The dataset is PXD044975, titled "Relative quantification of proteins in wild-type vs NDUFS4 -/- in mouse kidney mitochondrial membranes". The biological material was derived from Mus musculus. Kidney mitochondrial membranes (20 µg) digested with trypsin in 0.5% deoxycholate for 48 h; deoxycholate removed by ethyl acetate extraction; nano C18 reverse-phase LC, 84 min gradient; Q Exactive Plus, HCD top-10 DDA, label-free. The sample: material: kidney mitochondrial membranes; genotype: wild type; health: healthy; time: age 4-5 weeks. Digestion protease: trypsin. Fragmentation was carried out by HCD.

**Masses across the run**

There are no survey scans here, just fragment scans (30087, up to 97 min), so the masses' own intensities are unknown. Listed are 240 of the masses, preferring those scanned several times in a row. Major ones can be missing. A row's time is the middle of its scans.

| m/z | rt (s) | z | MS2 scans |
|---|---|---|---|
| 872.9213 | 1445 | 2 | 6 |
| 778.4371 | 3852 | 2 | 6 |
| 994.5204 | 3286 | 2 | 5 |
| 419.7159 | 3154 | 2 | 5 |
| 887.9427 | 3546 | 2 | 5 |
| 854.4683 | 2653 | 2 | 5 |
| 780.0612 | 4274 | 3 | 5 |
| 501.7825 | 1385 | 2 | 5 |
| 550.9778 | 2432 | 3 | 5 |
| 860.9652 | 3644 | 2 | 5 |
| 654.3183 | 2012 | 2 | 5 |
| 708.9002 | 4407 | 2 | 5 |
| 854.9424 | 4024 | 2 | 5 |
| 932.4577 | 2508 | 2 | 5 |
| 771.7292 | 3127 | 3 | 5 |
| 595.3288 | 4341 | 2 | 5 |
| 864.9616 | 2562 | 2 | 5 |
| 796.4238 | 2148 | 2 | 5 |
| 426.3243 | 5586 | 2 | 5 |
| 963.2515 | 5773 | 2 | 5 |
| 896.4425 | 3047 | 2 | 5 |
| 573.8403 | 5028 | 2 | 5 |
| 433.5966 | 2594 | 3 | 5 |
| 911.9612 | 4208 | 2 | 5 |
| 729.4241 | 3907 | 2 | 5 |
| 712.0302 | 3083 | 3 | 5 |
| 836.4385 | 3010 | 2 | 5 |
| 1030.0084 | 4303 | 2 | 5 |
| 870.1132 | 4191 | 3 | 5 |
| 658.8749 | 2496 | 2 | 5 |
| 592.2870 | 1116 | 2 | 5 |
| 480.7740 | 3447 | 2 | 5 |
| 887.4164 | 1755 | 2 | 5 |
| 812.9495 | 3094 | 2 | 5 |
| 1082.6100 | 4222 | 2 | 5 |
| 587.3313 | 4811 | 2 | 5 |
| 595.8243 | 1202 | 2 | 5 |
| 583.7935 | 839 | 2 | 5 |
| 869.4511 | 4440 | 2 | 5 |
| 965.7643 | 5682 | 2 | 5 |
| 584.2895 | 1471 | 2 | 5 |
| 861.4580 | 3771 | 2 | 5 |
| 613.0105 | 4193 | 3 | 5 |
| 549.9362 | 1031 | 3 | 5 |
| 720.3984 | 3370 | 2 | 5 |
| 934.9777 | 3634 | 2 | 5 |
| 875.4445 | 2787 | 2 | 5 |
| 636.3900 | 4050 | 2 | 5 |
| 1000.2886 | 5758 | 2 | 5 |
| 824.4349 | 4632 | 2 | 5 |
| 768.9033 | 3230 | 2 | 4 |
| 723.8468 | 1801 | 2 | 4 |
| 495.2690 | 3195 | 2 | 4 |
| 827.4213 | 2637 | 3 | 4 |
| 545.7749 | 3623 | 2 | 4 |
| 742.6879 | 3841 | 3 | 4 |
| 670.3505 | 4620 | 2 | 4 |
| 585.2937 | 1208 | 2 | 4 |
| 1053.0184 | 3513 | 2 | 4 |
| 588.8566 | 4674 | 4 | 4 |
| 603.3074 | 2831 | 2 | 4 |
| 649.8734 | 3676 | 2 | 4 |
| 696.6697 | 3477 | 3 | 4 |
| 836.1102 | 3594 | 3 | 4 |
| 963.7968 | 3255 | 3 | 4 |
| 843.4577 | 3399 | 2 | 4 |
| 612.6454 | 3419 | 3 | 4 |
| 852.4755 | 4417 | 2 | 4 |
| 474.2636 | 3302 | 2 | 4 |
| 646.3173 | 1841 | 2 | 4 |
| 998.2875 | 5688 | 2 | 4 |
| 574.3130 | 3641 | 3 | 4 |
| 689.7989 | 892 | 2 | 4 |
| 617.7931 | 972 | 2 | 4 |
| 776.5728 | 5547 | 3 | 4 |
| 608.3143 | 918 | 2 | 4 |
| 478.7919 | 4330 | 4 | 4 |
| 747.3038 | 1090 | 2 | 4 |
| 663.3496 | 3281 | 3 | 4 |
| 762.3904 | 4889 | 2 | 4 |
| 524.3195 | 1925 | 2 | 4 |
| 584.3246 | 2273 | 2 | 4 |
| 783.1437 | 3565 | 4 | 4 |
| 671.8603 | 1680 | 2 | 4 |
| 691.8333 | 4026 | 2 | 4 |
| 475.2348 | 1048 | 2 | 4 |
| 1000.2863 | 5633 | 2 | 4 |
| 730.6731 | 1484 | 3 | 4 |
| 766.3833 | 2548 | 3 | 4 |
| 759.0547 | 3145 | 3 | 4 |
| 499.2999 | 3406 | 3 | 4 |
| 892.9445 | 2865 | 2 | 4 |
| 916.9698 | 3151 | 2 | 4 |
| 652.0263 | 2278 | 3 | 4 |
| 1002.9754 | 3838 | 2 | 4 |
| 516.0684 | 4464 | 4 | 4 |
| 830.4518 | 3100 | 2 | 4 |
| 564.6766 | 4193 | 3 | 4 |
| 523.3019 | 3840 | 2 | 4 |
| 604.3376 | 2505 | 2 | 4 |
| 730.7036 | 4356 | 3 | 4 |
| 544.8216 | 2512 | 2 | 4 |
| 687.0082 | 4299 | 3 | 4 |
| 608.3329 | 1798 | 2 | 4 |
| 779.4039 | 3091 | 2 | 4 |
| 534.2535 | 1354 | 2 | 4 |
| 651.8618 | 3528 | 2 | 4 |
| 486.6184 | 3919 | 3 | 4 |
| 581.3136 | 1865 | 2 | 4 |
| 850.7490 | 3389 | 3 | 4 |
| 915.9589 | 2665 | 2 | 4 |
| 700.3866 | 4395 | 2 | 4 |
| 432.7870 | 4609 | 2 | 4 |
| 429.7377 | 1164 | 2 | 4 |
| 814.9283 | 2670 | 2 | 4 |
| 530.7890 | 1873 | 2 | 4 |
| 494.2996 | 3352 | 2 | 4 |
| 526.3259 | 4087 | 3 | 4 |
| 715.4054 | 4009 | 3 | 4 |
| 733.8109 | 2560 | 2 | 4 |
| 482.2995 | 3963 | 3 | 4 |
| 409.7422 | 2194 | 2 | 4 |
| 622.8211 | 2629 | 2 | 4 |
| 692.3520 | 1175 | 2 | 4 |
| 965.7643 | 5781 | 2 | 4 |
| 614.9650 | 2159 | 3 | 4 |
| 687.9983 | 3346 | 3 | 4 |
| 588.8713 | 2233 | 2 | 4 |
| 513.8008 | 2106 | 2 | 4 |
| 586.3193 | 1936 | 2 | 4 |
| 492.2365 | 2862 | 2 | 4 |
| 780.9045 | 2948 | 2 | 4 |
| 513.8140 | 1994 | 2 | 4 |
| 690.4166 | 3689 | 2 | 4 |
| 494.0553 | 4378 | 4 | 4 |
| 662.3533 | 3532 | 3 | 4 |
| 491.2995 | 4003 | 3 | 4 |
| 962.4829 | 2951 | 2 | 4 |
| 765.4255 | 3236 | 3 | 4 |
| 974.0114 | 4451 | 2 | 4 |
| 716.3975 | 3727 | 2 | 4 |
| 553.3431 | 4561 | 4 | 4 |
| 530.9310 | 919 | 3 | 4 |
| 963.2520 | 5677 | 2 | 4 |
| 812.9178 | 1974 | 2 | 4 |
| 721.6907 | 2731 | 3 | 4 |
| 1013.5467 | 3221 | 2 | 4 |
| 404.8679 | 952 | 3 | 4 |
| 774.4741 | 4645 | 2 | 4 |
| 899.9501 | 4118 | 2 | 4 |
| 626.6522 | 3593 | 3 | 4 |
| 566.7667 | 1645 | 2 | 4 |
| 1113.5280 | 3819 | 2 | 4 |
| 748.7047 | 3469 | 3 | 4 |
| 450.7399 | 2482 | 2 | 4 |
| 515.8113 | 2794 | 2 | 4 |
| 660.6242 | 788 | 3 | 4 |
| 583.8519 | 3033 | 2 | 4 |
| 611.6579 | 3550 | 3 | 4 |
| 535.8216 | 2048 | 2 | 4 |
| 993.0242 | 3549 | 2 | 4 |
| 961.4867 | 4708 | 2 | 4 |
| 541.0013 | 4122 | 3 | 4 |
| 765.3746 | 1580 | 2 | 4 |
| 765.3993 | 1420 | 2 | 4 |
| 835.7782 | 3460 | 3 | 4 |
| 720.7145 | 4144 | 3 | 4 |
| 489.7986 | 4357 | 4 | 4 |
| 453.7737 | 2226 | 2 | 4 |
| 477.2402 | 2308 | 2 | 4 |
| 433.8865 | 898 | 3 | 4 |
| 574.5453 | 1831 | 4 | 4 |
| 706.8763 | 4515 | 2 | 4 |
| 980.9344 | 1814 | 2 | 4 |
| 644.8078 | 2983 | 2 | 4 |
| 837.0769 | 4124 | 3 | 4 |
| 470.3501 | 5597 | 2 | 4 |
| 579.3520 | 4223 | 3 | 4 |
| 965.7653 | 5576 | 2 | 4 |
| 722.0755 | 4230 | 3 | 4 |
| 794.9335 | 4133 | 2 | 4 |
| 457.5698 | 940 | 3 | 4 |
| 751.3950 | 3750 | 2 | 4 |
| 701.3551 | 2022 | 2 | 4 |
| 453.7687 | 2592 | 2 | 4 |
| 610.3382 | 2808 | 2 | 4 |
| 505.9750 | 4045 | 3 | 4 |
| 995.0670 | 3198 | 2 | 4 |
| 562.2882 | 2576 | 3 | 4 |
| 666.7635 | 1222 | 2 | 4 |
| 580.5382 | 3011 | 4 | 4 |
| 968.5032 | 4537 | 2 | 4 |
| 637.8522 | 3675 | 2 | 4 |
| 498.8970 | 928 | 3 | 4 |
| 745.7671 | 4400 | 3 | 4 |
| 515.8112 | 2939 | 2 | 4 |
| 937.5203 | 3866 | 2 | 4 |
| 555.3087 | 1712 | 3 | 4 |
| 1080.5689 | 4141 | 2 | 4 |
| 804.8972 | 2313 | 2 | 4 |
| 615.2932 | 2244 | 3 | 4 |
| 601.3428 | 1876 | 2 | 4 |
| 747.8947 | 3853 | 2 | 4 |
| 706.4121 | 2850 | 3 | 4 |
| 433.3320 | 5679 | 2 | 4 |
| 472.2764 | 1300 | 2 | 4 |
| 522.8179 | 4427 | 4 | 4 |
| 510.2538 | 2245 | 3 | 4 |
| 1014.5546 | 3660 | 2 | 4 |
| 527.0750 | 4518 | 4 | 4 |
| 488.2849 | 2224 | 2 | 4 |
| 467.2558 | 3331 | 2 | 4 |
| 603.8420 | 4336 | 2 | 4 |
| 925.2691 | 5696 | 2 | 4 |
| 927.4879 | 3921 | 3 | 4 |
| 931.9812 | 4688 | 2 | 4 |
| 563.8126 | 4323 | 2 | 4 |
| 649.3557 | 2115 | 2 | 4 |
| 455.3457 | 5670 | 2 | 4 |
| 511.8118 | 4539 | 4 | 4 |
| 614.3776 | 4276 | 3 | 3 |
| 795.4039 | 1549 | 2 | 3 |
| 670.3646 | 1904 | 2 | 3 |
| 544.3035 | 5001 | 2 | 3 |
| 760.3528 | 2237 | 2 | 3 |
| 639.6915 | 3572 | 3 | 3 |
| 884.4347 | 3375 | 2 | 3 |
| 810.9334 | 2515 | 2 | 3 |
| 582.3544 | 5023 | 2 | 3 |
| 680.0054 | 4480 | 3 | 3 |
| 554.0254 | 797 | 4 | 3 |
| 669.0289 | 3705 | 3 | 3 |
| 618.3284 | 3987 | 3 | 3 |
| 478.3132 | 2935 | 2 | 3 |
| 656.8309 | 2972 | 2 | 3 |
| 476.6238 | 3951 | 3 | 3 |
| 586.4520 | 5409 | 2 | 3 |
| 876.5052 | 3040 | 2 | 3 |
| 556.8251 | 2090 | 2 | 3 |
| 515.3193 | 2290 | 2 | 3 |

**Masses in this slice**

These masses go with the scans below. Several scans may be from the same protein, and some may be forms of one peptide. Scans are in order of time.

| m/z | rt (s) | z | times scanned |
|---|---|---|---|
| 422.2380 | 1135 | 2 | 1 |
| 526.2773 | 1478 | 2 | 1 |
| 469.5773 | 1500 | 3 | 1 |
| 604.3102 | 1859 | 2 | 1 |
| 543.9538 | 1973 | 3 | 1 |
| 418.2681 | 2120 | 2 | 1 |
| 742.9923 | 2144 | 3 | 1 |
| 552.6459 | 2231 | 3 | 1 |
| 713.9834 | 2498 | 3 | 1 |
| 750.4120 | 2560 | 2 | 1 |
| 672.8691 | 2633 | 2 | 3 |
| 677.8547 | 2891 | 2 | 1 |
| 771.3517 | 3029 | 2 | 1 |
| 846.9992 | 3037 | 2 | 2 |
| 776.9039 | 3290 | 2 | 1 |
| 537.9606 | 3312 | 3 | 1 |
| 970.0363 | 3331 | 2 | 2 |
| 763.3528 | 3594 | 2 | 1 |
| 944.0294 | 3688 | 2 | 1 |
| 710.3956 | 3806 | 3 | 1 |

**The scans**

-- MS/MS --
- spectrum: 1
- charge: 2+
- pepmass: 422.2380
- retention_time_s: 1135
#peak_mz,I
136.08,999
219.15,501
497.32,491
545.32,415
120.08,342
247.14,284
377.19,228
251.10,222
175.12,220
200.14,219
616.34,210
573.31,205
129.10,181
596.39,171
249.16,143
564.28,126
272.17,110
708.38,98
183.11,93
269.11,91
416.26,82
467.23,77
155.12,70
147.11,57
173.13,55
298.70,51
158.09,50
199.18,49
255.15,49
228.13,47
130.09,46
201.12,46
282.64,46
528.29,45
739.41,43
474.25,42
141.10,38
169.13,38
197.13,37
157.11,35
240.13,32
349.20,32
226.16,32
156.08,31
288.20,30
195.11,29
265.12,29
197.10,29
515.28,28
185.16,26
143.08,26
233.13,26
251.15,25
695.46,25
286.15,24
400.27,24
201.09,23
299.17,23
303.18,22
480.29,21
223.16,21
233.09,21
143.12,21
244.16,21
Best candidate: NLAELQR 0.40; or something else 0.60
Protein: Electrogenic aspartate/glutamate antiporter SLC25A12, mitochondrial (Slc25a12, Q8BH59), if the peptide is right
Peak assignments: y1-H2O+ 157.11, y1-NH3+ 158.09, y1+ 175.12, a2+ 200.14, b2+ 228.13, y2-NH3+ 286.15, b3+ 299.17, y2+ 303.18, y3+ 416.26, y5+ 616.34

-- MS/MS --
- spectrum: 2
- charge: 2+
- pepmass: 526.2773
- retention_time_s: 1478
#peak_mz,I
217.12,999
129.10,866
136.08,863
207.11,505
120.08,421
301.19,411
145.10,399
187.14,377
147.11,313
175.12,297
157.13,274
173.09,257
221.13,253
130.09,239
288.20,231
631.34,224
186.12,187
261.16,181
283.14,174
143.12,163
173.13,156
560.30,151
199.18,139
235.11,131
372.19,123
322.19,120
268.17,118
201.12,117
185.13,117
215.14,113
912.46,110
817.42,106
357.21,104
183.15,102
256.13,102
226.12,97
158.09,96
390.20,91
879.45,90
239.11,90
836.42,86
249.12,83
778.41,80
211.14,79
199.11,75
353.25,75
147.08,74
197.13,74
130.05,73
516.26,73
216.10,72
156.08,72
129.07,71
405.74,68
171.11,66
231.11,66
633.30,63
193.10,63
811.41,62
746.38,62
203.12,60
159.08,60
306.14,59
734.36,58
Best candidate: TATFAGIENK 0.90
Protein: Electrogenic aspartate/glutamate antiporter SLC25A12, mitochondrial (Slc25a12, Q8BH59)
Peak assignments: F immonium 120.08, y1-H2O+ 129.10, y1-NH3+ 130.09, a2+ 145.10, y1+ 147.11, b2+ 173.09, b3-H2O+ 256.13, y2+ 261.16, y3-H2O+ 372.19, y3+ 390.20, y5+ 560.30, y6+ 631.34, y7+ 778.41, y8+ 879.45

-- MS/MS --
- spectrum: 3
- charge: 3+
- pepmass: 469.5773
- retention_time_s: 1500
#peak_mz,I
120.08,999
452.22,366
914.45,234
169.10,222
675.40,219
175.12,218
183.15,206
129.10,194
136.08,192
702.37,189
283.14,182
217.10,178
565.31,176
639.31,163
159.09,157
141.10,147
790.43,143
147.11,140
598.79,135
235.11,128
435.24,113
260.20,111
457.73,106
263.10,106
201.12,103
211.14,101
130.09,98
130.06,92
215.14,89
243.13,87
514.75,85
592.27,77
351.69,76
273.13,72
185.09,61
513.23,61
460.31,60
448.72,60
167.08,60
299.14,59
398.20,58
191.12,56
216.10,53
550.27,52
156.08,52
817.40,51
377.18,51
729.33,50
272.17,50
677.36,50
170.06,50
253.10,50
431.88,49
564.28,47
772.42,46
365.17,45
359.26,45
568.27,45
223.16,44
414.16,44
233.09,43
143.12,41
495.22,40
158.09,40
Best candidate: LPPANPDHIGGYR 0.99
Protein: Electrogenic aspartate/glutamate antiporter SLC25A12, mitochondrial (Slc25a12, Q8BH59)
Peak assignments: Y immonium 136.08, y1-NH3+ 158.09, y1+ 175.12, a2+ 183.15, b2+ 211.14, int PAN 283.14, y6++ 351.69, y12+++ 431.88, y8-H2O++ 448.72, y4+ 452.22, y8++ 457.73, int PANPD 495.22, y9++ 514.75, y10++ 550.27, y5+ 565.31, int PPANPD 592.27, y11++ 598.79, y6+ 702.37, y7+ 817.40, y8+ 914.45

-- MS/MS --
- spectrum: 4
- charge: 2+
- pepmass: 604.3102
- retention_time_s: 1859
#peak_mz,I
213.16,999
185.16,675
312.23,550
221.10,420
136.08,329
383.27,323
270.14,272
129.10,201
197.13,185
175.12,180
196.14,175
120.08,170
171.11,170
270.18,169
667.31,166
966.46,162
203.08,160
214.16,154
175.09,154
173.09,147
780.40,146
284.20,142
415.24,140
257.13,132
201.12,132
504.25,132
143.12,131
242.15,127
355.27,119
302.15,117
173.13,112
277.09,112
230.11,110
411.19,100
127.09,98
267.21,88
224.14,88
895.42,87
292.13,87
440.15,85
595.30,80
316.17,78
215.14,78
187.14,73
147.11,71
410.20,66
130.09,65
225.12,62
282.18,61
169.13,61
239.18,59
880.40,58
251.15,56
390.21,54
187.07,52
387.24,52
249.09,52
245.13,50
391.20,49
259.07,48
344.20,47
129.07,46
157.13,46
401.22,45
Best candidate: QLADLYNASGR 0.90
Protein: Electrogenic aspartate/glutamate antiporter SLC25A12, mitochondrial (Slc25a12, Q8BH59)
Peak assignments: Y immonium 136.08, y1+ 175.12, a2+ 214.16, b2-H2O+ 224.14, b2-NH3+ 225.12, b2+ 242.15, y4+ 390.21, b4-H2O+ 410.20, b4-NH3+ 411.19, y5+ 504.25, p-H2O++ 595.30, y6+ 667.31, y7+ 780.40, y8+ 895.42, y9+ 966.46

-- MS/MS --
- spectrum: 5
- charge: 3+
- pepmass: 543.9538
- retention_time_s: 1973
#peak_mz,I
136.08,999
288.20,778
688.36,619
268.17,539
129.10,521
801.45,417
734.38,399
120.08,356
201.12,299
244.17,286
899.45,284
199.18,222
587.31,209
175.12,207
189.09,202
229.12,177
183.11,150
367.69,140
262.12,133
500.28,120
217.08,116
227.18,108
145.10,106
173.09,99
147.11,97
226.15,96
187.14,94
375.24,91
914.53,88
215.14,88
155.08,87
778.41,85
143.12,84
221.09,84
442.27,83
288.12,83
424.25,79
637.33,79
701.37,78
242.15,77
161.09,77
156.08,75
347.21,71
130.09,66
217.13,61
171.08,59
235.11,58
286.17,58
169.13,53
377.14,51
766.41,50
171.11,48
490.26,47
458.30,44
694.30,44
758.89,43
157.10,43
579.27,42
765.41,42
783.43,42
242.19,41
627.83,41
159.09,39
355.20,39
Best candidate: IDFGGLKPSGSEPTPK 0.90
Protein: Electrogenic aspartate/glutamate antiporter SLC25A12, mitochondrial (Slc25a12, Q8BH59)
Peak assignments: F immonium 120.08, y1-H2O+ 129.10, y1-NH3+ 130.09, y1+ 147.11, a2+ 201.12, y2-H2O+ 226.15, b2+ 229.12, y2+ 244.17, y4-H2O+ 424.25, y4+ 442.27, y13++ 627.83, y14++ 701.37, y15++ 758.89, y9+ 899.45

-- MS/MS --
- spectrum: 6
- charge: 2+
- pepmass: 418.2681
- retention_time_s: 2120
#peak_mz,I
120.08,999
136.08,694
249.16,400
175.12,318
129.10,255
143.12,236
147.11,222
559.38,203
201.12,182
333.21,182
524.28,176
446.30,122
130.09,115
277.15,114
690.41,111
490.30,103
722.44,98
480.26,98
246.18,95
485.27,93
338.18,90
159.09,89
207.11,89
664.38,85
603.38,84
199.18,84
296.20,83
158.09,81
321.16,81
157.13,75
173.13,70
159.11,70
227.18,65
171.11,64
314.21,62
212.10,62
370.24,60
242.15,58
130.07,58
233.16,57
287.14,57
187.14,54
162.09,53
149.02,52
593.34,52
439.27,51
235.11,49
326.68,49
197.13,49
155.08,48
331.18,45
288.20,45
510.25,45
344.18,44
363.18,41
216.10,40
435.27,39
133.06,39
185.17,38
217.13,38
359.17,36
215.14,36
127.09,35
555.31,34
Best candidate: LYIISVK 0.50; or IYILSVK 0.50
Protein: Large ribosomal subunit protein uL14 (Rpl23, P62830)
Peak assignments for the leading candidate: y1-H2O+ 129.10, y1-NH3+ 130.09, Y immonium 136.08, y1+ 147.11, y4-NH3++ 215.14, y2+ 246.18, a2+ 249.16, b2+ 277.15, int IIS-H2O 296.20, int IIS 314.21, y3+ 333.21, y4+ 446.30, y5+ 559.38, y6+ 722.44

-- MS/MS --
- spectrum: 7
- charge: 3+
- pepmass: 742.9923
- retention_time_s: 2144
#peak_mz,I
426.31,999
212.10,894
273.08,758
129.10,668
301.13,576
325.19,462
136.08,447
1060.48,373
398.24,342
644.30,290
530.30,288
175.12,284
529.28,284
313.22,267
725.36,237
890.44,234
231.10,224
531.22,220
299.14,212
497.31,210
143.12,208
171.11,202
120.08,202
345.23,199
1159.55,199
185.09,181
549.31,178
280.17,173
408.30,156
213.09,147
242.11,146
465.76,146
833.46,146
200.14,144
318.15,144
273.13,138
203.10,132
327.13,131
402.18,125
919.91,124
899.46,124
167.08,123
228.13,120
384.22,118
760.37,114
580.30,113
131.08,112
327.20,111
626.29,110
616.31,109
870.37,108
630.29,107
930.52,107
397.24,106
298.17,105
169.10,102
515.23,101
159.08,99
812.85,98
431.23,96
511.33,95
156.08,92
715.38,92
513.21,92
Best candidate: ASTEVDGEHYM(+15.99)TPEDFVQR 0.90
Protein: Electrogenic aspartate/glutamate antiporter SLC25A12, mitochondrial (Slc25a12, Q8BH59)
Peak assignments: F immonium 120.08, a2+ 131.08, Y immonium 136.08, b2+ 159.08, y1+ 175.12, b3-H2O+ 242.11, y4+ 549.31, y13++ 812.85, y14++ 870.37, y7+ 890.44, y15++ 919.91

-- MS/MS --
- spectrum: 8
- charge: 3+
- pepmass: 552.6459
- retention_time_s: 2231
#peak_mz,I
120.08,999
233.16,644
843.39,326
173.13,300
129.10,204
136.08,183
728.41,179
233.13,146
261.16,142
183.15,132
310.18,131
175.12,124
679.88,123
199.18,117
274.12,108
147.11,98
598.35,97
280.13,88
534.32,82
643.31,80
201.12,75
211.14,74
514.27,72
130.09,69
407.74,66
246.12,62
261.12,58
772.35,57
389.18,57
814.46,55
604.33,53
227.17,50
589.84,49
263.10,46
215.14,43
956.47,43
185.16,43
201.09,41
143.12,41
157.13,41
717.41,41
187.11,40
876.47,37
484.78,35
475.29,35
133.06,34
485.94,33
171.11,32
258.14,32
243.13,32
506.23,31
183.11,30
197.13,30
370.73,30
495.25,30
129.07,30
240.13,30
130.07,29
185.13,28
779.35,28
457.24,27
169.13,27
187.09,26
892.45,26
Best candidate: SLPYQVVEVNPVRR 0.99
Protein: Prostaglandin E synthase 2 (Ptges2, Q8BWM0)
Peak assignments: Y immonium 136.08, a2+ 173.13, y1+ 175.12, b2-H2O+ 183.11, b2+ 201.12, y6++ 370.73, int PYQ 389.18, y8++ 484.78, y12+++ 485.94, y9++ 534.32, y10-NH3++ 589.84, y10++ 598.35, y11++ 679.88, y12++ 728.41

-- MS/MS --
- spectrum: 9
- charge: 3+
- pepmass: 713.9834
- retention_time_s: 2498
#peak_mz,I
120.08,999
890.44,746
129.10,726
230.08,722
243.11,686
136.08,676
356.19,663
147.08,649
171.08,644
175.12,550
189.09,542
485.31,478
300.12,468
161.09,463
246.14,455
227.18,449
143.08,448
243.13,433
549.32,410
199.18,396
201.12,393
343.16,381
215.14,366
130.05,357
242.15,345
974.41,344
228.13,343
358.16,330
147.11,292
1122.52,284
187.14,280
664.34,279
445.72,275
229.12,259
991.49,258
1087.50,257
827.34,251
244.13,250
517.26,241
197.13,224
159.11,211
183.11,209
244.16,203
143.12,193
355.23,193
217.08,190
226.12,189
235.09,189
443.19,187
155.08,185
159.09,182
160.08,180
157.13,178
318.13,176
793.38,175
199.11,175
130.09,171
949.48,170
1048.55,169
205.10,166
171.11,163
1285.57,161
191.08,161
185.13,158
Compared with scan 7, the neutral mass is about 87.03 Da lighter. The peaks in common include scan 7's y1+, y4+ and y7+.
Best candidate: STEVDGEHYMTPEDFVQR 0.99
Protein: Electrogenic aspartate/glutamate antiporter SLC25A12, mitochondrial (Slc25a12, Q8BH59)
Peak assignments: F immonium 120.08, Y immonium 136.08, a2+ 161.09, b2-H2O+ 171.08, y1+ 175.12, b2+ 189.09, b3-H2O+ 300.12, b3+ 318.13, y7++ 445.72, y4+ 549.32, y5+ 664.34, y6+ 793.38, y7+ 890.44, b17-H2O++ 974.41, y8+ 991.49, y9+ 1122.52

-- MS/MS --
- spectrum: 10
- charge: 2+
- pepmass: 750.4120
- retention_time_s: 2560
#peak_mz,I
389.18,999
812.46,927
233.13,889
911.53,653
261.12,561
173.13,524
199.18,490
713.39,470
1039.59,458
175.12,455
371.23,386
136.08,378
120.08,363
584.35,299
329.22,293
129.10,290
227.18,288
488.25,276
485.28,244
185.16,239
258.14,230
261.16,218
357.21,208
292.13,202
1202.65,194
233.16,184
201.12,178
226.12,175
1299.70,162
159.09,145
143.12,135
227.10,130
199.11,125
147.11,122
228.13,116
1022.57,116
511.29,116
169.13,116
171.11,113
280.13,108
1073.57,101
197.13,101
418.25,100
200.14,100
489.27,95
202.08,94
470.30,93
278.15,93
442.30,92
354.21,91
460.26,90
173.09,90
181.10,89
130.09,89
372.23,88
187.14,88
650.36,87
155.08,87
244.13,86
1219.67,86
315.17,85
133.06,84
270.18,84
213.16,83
Against scan 8, the neutral mass is about 156.11 Da lighter. The peaks in common include that scan's b2+ and y1+. Moved by the same mass, divided by the ion's charge: scan 8's y12++ to 650.36 (y11++ here).
Best candidate: SLPYQVVEVNPVR 0.99
Protein: Prostaglandin E synthase 2 (Ptges2, Q8BWM0)
Peak assignments: Y immonium 136.08, a2+ 173.13, y1+ 175.12, b2+ 201.12, a3+ 270.18, y3-NH3+ 354.21, int PYQ 389.18, y4+ 485.28, int PYQV 488.25, y9-H2O++ 511.29, y5+ 584.35, y11++ 650.36, y6+ 713.39, y7+ 812.46, y8+ 911.53, y9-NH3+ 1022.57, y9+ 1039.59, y10+ 1202.65, y11+ 1299.70

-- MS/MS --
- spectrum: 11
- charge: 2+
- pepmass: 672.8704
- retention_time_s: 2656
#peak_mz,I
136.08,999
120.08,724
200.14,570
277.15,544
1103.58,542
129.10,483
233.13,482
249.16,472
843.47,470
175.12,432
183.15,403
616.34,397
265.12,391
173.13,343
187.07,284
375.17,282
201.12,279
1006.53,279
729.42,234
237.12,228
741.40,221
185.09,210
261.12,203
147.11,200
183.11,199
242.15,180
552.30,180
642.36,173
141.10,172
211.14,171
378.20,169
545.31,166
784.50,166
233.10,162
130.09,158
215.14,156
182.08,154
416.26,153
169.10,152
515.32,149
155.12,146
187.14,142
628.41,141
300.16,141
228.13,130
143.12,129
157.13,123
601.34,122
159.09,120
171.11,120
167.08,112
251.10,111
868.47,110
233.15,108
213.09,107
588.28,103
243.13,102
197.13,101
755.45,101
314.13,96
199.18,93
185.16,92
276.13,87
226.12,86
Best candidate: GALPYNLAELQR 0.99
Protein: Electrogenic aspartate/glutamate antiporter SLC25A12, mitochondrial (Slc25a12, Q8BH59)
Peak assignments: Y immonium 136.08, y1+ 175.12, b3+ 242.15, int PYN 375.17, y3+ 416.26, y4+ 545.31, y9++ 552.30, y5+ 616.34, y6+ 729.42, y7+ 843.47, y8+ 1006.53, y9+ 1103.58

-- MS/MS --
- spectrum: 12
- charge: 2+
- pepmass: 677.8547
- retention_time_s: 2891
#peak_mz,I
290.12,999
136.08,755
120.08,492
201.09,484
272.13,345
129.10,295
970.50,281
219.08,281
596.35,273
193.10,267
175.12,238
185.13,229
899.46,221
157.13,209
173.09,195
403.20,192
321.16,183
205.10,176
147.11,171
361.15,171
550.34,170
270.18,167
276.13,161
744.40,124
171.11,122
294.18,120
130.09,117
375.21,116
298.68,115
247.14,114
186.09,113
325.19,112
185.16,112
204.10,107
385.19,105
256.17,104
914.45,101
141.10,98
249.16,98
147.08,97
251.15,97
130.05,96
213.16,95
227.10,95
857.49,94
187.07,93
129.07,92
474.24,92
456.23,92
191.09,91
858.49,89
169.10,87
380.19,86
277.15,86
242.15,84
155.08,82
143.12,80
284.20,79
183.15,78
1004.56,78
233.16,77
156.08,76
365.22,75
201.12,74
Best candidate: AEALASFDYIVR 0.99
Protein: Prostaglandin E synthase 2 (Ptges2, Q8BWM0)
Peak assignments: F immonium 120.08, Y immonium 136.08, a2+ 173.09, y1+ 175.12, b2+ 201.09, int ALA 256.17, b3+ 272.13, y4+ 550.34, y7+ 899.46, y8+ 970.50

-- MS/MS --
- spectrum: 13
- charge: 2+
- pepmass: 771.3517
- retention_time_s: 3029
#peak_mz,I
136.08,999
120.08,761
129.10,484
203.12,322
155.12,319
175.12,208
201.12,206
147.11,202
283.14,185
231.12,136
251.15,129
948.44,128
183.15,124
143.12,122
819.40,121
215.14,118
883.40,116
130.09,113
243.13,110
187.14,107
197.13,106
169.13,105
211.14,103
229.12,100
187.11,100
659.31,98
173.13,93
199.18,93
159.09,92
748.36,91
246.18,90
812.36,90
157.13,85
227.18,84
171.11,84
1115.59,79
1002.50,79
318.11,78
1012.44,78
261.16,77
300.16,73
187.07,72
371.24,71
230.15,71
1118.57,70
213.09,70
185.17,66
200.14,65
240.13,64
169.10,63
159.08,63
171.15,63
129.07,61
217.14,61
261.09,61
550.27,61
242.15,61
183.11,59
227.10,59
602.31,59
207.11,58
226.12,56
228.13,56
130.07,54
Best candidate: VMEGLEAFDDLM(+15.99)R 0.99
Protein: Prostaglandin E synthase 2 (Ptges2, Q8BWM0)
Peak assignments: F immonium 120.08, y1+ 175.12, a2+ 203.12, b2+ 231.12, int EGL 300.16, int MEG 318.11, y4+ 550.27, b6+ 659.31, y6-CH4SO+ 748.36, y6+ 812.36, y7-CH4SO+ 819.40, y7+ 883.40, y8+ 1012.44

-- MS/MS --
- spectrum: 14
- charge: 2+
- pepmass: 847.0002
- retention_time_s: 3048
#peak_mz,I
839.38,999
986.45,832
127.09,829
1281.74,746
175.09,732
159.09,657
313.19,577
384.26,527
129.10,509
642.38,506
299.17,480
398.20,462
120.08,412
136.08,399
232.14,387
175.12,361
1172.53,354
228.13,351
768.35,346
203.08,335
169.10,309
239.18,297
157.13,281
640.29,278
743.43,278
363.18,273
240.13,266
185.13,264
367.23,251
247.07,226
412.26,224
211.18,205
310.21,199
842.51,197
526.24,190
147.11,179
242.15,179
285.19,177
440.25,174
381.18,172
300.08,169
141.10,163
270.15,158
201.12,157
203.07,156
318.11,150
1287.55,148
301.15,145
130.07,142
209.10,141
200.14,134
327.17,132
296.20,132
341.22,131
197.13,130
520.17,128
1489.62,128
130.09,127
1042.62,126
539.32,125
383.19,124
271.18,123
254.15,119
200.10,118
Best candidate: ALAGVPAASLVTPADVIK 0.90
Protein: Electrogenic aspartate/glutamate antiporter SLC25A12, mitochondrial (Slc25a12, Q8BH59)
Peak assignments: y1-H2O+ 129.10, y1-NH3+ 130.09, y1+ 147.11, a2+ 157.13, b2+ 185.13, a4+ 285.19, b4+ 313.19, a5+ 384.26, b5+ 412.26, y6+ 642.38, y7+ 743.43, y8+ 842.51, y10+ 1042.62, y13+ 1281.74

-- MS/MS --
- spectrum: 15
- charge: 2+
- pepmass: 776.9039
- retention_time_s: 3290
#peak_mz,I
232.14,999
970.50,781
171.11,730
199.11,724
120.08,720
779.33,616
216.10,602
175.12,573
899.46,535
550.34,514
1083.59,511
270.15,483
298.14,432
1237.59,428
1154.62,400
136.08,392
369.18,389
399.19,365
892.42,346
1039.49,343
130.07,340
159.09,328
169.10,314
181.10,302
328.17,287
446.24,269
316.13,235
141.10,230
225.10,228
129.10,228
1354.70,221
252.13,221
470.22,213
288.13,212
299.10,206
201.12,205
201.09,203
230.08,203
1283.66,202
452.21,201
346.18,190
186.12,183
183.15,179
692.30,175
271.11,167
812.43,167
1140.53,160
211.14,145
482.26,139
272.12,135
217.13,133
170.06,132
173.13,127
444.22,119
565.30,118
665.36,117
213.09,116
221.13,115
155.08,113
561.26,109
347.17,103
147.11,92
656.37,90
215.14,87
Compared with scan 12, this peptide measures about 198.10 Da heavier. Recurring here: that scan's y1+, y4+, y7+ and y8+. Moved by the same mass: scan 12's b2+ to 399.19 (b4+ here), b3+ to 470.22 (b5+ here).
Best candidate: TPAEALASFDYIVR 0.99
Protein: Prostaglandin E synthase 2 (Ptges2, Q8BWM0)
Peak assignments: F immonium 120.08, Y immonium 136.08, int PA-CO 141.10, int PA 169.10, a2+ 171.11, y1+ 175.12, b2-H2O+ 181.10, b2+ 199.11, int AE 201.09, b3-H2O+ 252.13, b3+ 270.15, int AEA 272.12, int PAE 298.14, int PAEA 369.18, b4+ 399.19, b5-H2O+ 452.21, b5+ 470.22, int PAEAL 482.26, y4+ 550.34, b6-H2O+ 565.30, y5+ 665.36, y6+ 812.43, y7+ 899.46, y8+ 970.50, y9+ 1083.59, y10+ 1154.62, y11+ 1283.66, y12+ 1354.70

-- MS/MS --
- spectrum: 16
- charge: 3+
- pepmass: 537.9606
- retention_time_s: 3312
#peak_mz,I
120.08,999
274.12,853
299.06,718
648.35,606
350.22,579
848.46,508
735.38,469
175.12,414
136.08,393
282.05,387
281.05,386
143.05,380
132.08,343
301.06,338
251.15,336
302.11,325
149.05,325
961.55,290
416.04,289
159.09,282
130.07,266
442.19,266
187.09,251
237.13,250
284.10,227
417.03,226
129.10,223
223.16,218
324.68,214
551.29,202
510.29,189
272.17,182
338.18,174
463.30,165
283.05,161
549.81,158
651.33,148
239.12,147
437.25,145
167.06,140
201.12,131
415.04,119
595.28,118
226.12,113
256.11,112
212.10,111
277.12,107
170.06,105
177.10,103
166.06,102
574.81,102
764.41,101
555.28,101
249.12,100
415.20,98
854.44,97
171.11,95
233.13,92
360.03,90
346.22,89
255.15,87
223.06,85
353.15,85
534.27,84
Best candidate: DWLVHLISPNVYR 0.99
Protein: Prostaglandin E synthase 2 (Ptges2, Q8BWM0)
Peak assignments: Y immonium 136.08, W immonium 159.09, y1+ 175.12, a2+ 274.12, b2-H2O+ 284.10, b2+ 302.11, y5++ 324.68, y2+ 338.18, int LVH 350.22, b3+ 415.20, y3+ 437.25, int LVHL 463.30, y4-NH3+ 534.27, y9++ 549.81, y4+ 551.29, y5+ 648.35, b5+ 651.33, y6+ 735.38, b6+ 764.41, y7+ 848.46, y8+ 961.55

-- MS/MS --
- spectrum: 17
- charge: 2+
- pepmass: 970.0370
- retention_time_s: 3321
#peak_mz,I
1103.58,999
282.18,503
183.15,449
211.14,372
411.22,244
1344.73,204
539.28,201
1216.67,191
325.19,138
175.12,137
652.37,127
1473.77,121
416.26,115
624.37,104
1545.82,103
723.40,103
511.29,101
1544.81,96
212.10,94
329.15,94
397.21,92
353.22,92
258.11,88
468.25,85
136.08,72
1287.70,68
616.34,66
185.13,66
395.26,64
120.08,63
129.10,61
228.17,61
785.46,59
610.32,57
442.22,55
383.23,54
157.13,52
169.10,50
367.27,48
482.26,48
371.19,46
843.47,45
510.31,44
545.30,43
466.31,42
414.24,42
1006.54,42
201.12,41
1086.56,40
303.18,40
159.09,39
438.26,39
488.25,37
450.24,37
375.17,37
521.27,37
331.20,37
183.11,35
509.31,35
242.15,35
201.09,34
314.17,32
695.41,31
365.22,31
Relative to scan 11, this peptide measures about 594.33 Da heavier. Shared peaks include scan 11's y1+, y3+, y4+, y5+, y7+, y8+ and y9+.
Best candidate: IAPLAEGALPYNLAELQR 0.99
Protein: Electrogenic aspartate/glutamate antiporter SLC25A12, mitochondrial (Slc25a12, Q8BH59)
Peak assignments: Y immonium 136.08, a2+ 157.13, int AP 169.10, y1+ 175.12, int PL-CO 183.15, b2+ 185.13, int AE 201.09, int PL 211.14, int LQ 242.15, int AEG 258.11, b3+ 282.18, y2+ 303.18, int LAE 314.17, int AEGA 329.15, int APLA 353.22, a4+ 367.27, int ELQ 371.19, int PYN 375.17, b4+ 395.26, int PLAE 411.22, y3+ 416.26, int PLAEG 468.25, int LPYN 488.25, int PLAEGA 539.28, y4+ 545.30, y5+ 616.34, a7+ 624.37, b7+ 652.37, a8+ 695.41, b8+ 723.40, y7+ 843.47, y8+ 1006.54, y9-NH3+ 1086.56, y9+ 1103.58, y10+ 1216.67, y11+ 1287.70, y12+ 1344.73, y13+ 1473.77, y14+ 1544.81, y14+ isotope 1545.82

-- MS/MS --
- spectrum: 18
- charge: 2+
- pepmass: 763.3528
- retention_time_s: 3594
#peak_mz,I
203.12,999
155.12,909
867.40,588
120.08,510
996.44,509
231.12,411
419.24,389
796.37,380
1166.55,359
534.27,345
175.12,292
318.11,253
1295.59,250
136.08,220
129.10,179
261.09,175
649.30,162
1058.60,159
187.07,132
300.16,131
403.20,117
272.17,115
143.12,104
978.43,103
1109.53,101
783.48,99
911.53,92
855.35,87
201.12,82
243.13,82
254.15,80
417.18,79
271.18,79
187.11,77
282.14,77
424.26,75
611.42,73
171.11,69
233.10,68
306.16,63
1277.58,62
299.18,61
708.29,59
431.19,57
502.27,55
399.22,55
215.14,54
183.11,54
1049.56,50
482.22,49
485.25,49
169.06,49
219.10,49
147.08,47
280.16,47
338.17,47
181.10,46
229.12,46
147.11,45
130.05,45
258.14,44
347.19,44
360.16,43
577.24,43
Against scan 13, this peptide measures about 16.00 Da lighter. The peaks in common include scan 13's b2+ and y1+. Shifted by that mass: scan 13's y4+ to 534.27, y6+ to 796.37, y7+ to 867.40, y8+ to 996.44.
Best candidate: VMEGLEAFDDLMR 0.99
Protein: Prostaglandin E synthase 2 (Ptges2, Q8BWM0)
Peak assignments: F immonium 120.08, int GL-CO 143.12, int EG-H2O 169.06, int GL 171.11, y1+ 175.12, int EG 187.07, int DL-CO 201.12, a2+ 203.12, int LE-CO 215.14, int DL 229.12, b2+ 231.12, int ME-CO 233.10, int LE 243.13, int ME 261.09, int EGL-H2O 282.14, int EGL 300.16, y2+ 306.16, int MEG 318.11, b3+ 360.16, b4+ 417.18, y3+ 419.24, int MEGL 431.19, y4+ 534.27, y5+ 649.30, y6+ 796.37, y7+ 867.40, y8-H2O+ 978.43, y8+ 996.44, y9+ 1109.53, y10+ 1166.55, y11-H2O+ 1277.58, y11+ 1295.59

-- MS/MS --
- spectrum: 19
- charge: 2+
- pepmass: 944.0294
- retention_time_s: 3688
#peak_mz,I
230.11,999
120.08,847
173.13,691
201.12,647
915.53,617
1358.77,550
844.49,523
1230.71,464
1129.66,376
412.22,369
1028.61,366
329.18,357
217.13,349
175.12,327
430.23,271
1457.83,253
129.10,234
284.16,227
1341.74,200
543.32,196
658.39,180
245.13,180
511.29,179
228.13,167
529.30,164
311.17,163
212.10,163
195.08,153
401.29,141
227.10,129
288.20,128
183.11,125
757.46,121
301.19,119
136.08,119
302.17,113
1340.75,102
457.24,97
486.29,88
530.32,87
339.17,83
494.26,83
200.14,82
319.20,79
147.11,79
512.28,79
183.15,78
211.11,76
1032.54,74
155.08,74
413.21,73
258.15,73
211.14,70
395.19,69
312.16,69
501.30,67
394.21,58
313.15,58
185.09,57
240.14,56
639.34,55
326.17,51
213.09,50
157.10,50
Best candidate: TVTQVQTTLASVQELLR 0.99
Protein: Peroxisomal membrane protein PEX14 (Pex14, Q9R0A0)
Peak assignments: a2+ 173.13, y1+ 175.12, b2-H2O+ 183.11, int QV-CO 200.14, b2+ 201.12, int TQ-H2O 212.10, int QV 228.13, int TQ 230.11, int ASV-H2O 240.14, int ASV 258.15, b3-H2O+ 284.16, y2+ 288.20, b3+ 302.17, int VTQ-H2O 311.17, int VTQ 329.18, y3+ 401.29, b4-H2O+ 412.22, b4+ 430.23, int TQVQ 457.24, a5+ 501.30, b5-H2O+ 511.29, b5-NH3+ 512.28, b5+ 529.30, b6-H2O+ 639.34, y5+ 658.39, y6+ 757.46, y7+ 844.49, y8+ 915.53, y9+ 1028.61, y10+ 1129.66, y11+ 1230.71, y12-H2O+ 1340.75, y12-NH3+ 1341.74, y12+ 1358.77, y13+ 1457.83

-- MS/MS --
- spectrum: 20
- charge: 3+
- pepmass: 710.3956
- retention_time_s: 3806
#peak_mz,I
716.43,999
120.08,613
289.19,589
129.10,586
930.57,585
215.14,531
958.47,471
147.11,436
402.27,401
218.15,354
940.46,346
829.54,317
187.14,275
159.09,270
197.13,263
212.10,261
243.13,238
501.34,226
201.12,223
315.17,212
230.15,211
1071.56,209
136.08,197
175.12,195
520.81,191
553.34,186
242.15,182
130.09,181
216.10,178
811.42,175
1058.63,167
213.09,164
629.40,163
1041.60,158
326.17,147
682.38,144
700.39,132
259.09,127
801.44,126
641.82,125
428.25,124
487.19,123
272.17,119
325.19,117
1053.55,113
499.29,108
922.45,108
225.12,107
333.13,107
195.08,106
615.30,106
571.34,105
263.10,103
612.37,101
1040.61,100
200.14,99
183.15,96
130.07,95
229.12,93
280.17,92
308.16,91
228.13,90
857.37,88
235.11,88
Best candidate: ELTKVEEEIQTLSQVLAAK 0.99
Protein: Tumor protein D52 (Tpd52, Q62393)
Peak assignments: y1-H2O+ 129.10, y1-NH3+ 130.09, y1+ 147.11, y2-H2O+ 200.14, y2-NH3+ 201.12, a2+ 215.14, int SQ 216.10, y2+ 218.15, b2-H2O+ 225.12, int QV 228.13, int VE 229.12, int TK 230.15, int IQ 242.15, b2+ 243.13, int EE 259.09, y3+ 289.19, int SQV 315.17, b3-H2O+ 326.17, y4+ 402.27, int LSQV 428.25, y5+ 501.34, y10-H2O++ 520.81, b5-H2O+ 553.34, b5+ 571.34, y6-NH3+ 612.37, y6+ 629.40, b11-H2O++ 641.82, b6-H2O+ 682.38, b6+ 700.39, y7+ 716.43, b7-H2O+ 811.42, y9+ 930.57, b8-H2O+ 940.46, b8+ 958.47, y10-H2O+ 1040.61, y10-NH3+ 1041.60, b9-H2O+ 1053.55, y10+ 1058.63, b9+ 1071.56

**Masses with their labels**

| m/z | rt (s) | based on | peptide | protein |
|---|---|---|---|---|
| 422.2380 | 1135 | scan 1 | NLAELQR (only a guess) | Slc25a12, if the peptide is right |
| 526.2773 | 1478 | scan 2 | TATFAGIENK | Slc25a12 |
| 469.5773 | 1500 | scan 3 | LPPANPDHIGGYR | Slc25a12 |
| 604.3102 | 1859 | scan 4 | QLADLYNASGR | Slc25a12 |
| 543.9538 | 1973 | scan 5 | IDFGGLKPSGSEPTPK | Slc25a12 |
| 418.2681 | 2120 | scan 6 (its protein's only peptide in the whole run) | LYIISVK (I or L uncertain) | Rpl23 (rests on one peptide) |
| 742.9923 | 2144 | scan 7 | ASTEVDGEHYM(+15.99)TPEDFVQR | Slc25a12 |
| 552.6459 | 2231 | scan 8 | SLPYQVVEVNPVRR | Ptges2 |
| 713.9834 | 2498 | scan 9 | STEVDGEHYMTPEDFVQR | Slc25a12 |
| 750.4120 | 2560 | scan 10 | SLPYQVVEVNPVR | Ptges2 |
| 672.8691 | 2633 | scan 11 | GALPYNLAELQR | Slc25a12 |
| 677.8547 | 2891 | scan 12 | AEALASFDYIVR | Ptges2 |
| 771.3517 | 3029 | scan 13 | VMEGLEAFDDLM(+15.99)R | Ptges2 |
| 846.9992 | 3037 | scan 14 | ALAGVPAASLVTPADVIK | Slc25a12 |
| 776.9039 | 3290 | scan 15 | TPAEALASFDYIVR | Ptges2 |
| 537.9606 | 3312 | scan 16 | DWLVHLISPNVYR | Ptges2 |
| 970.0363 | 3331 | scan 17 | IAPLAEGALPYNLAELQR | Slc25a12 |
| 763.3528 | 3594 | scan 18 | VMEGLEAFDDLMR | Ptges2 |
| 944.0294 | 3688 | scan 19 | TVTQVQTTLASVQELLR | Pex14 |
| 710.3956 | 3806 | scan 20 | ELTKVEEEIQTLSQVLAAK | Tpd52 |

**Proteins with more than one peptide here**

- Scans 2, 3, 4, 5, 7, 9, 11, 14 and 17: 9 peptides of Electrogenic aspartate/glutamate antiporter SLC25A12, mitochondrial (Slc25a12, Q8BH59). These scans cover residues 24-42, 273-283, 292-309, 526-543, 607-622, 628-640 and 643-652 of its 677 residues. Scan 1 may belong here too.
- Scans 8, 10, 12, 13, 15, 16 and 18: 6 peptides of Prostaglandin E synthase 2 (Ptges2, Q8BWM0). These scans cover residues 123-136, 239-265 and 342-354 of its 384 residues.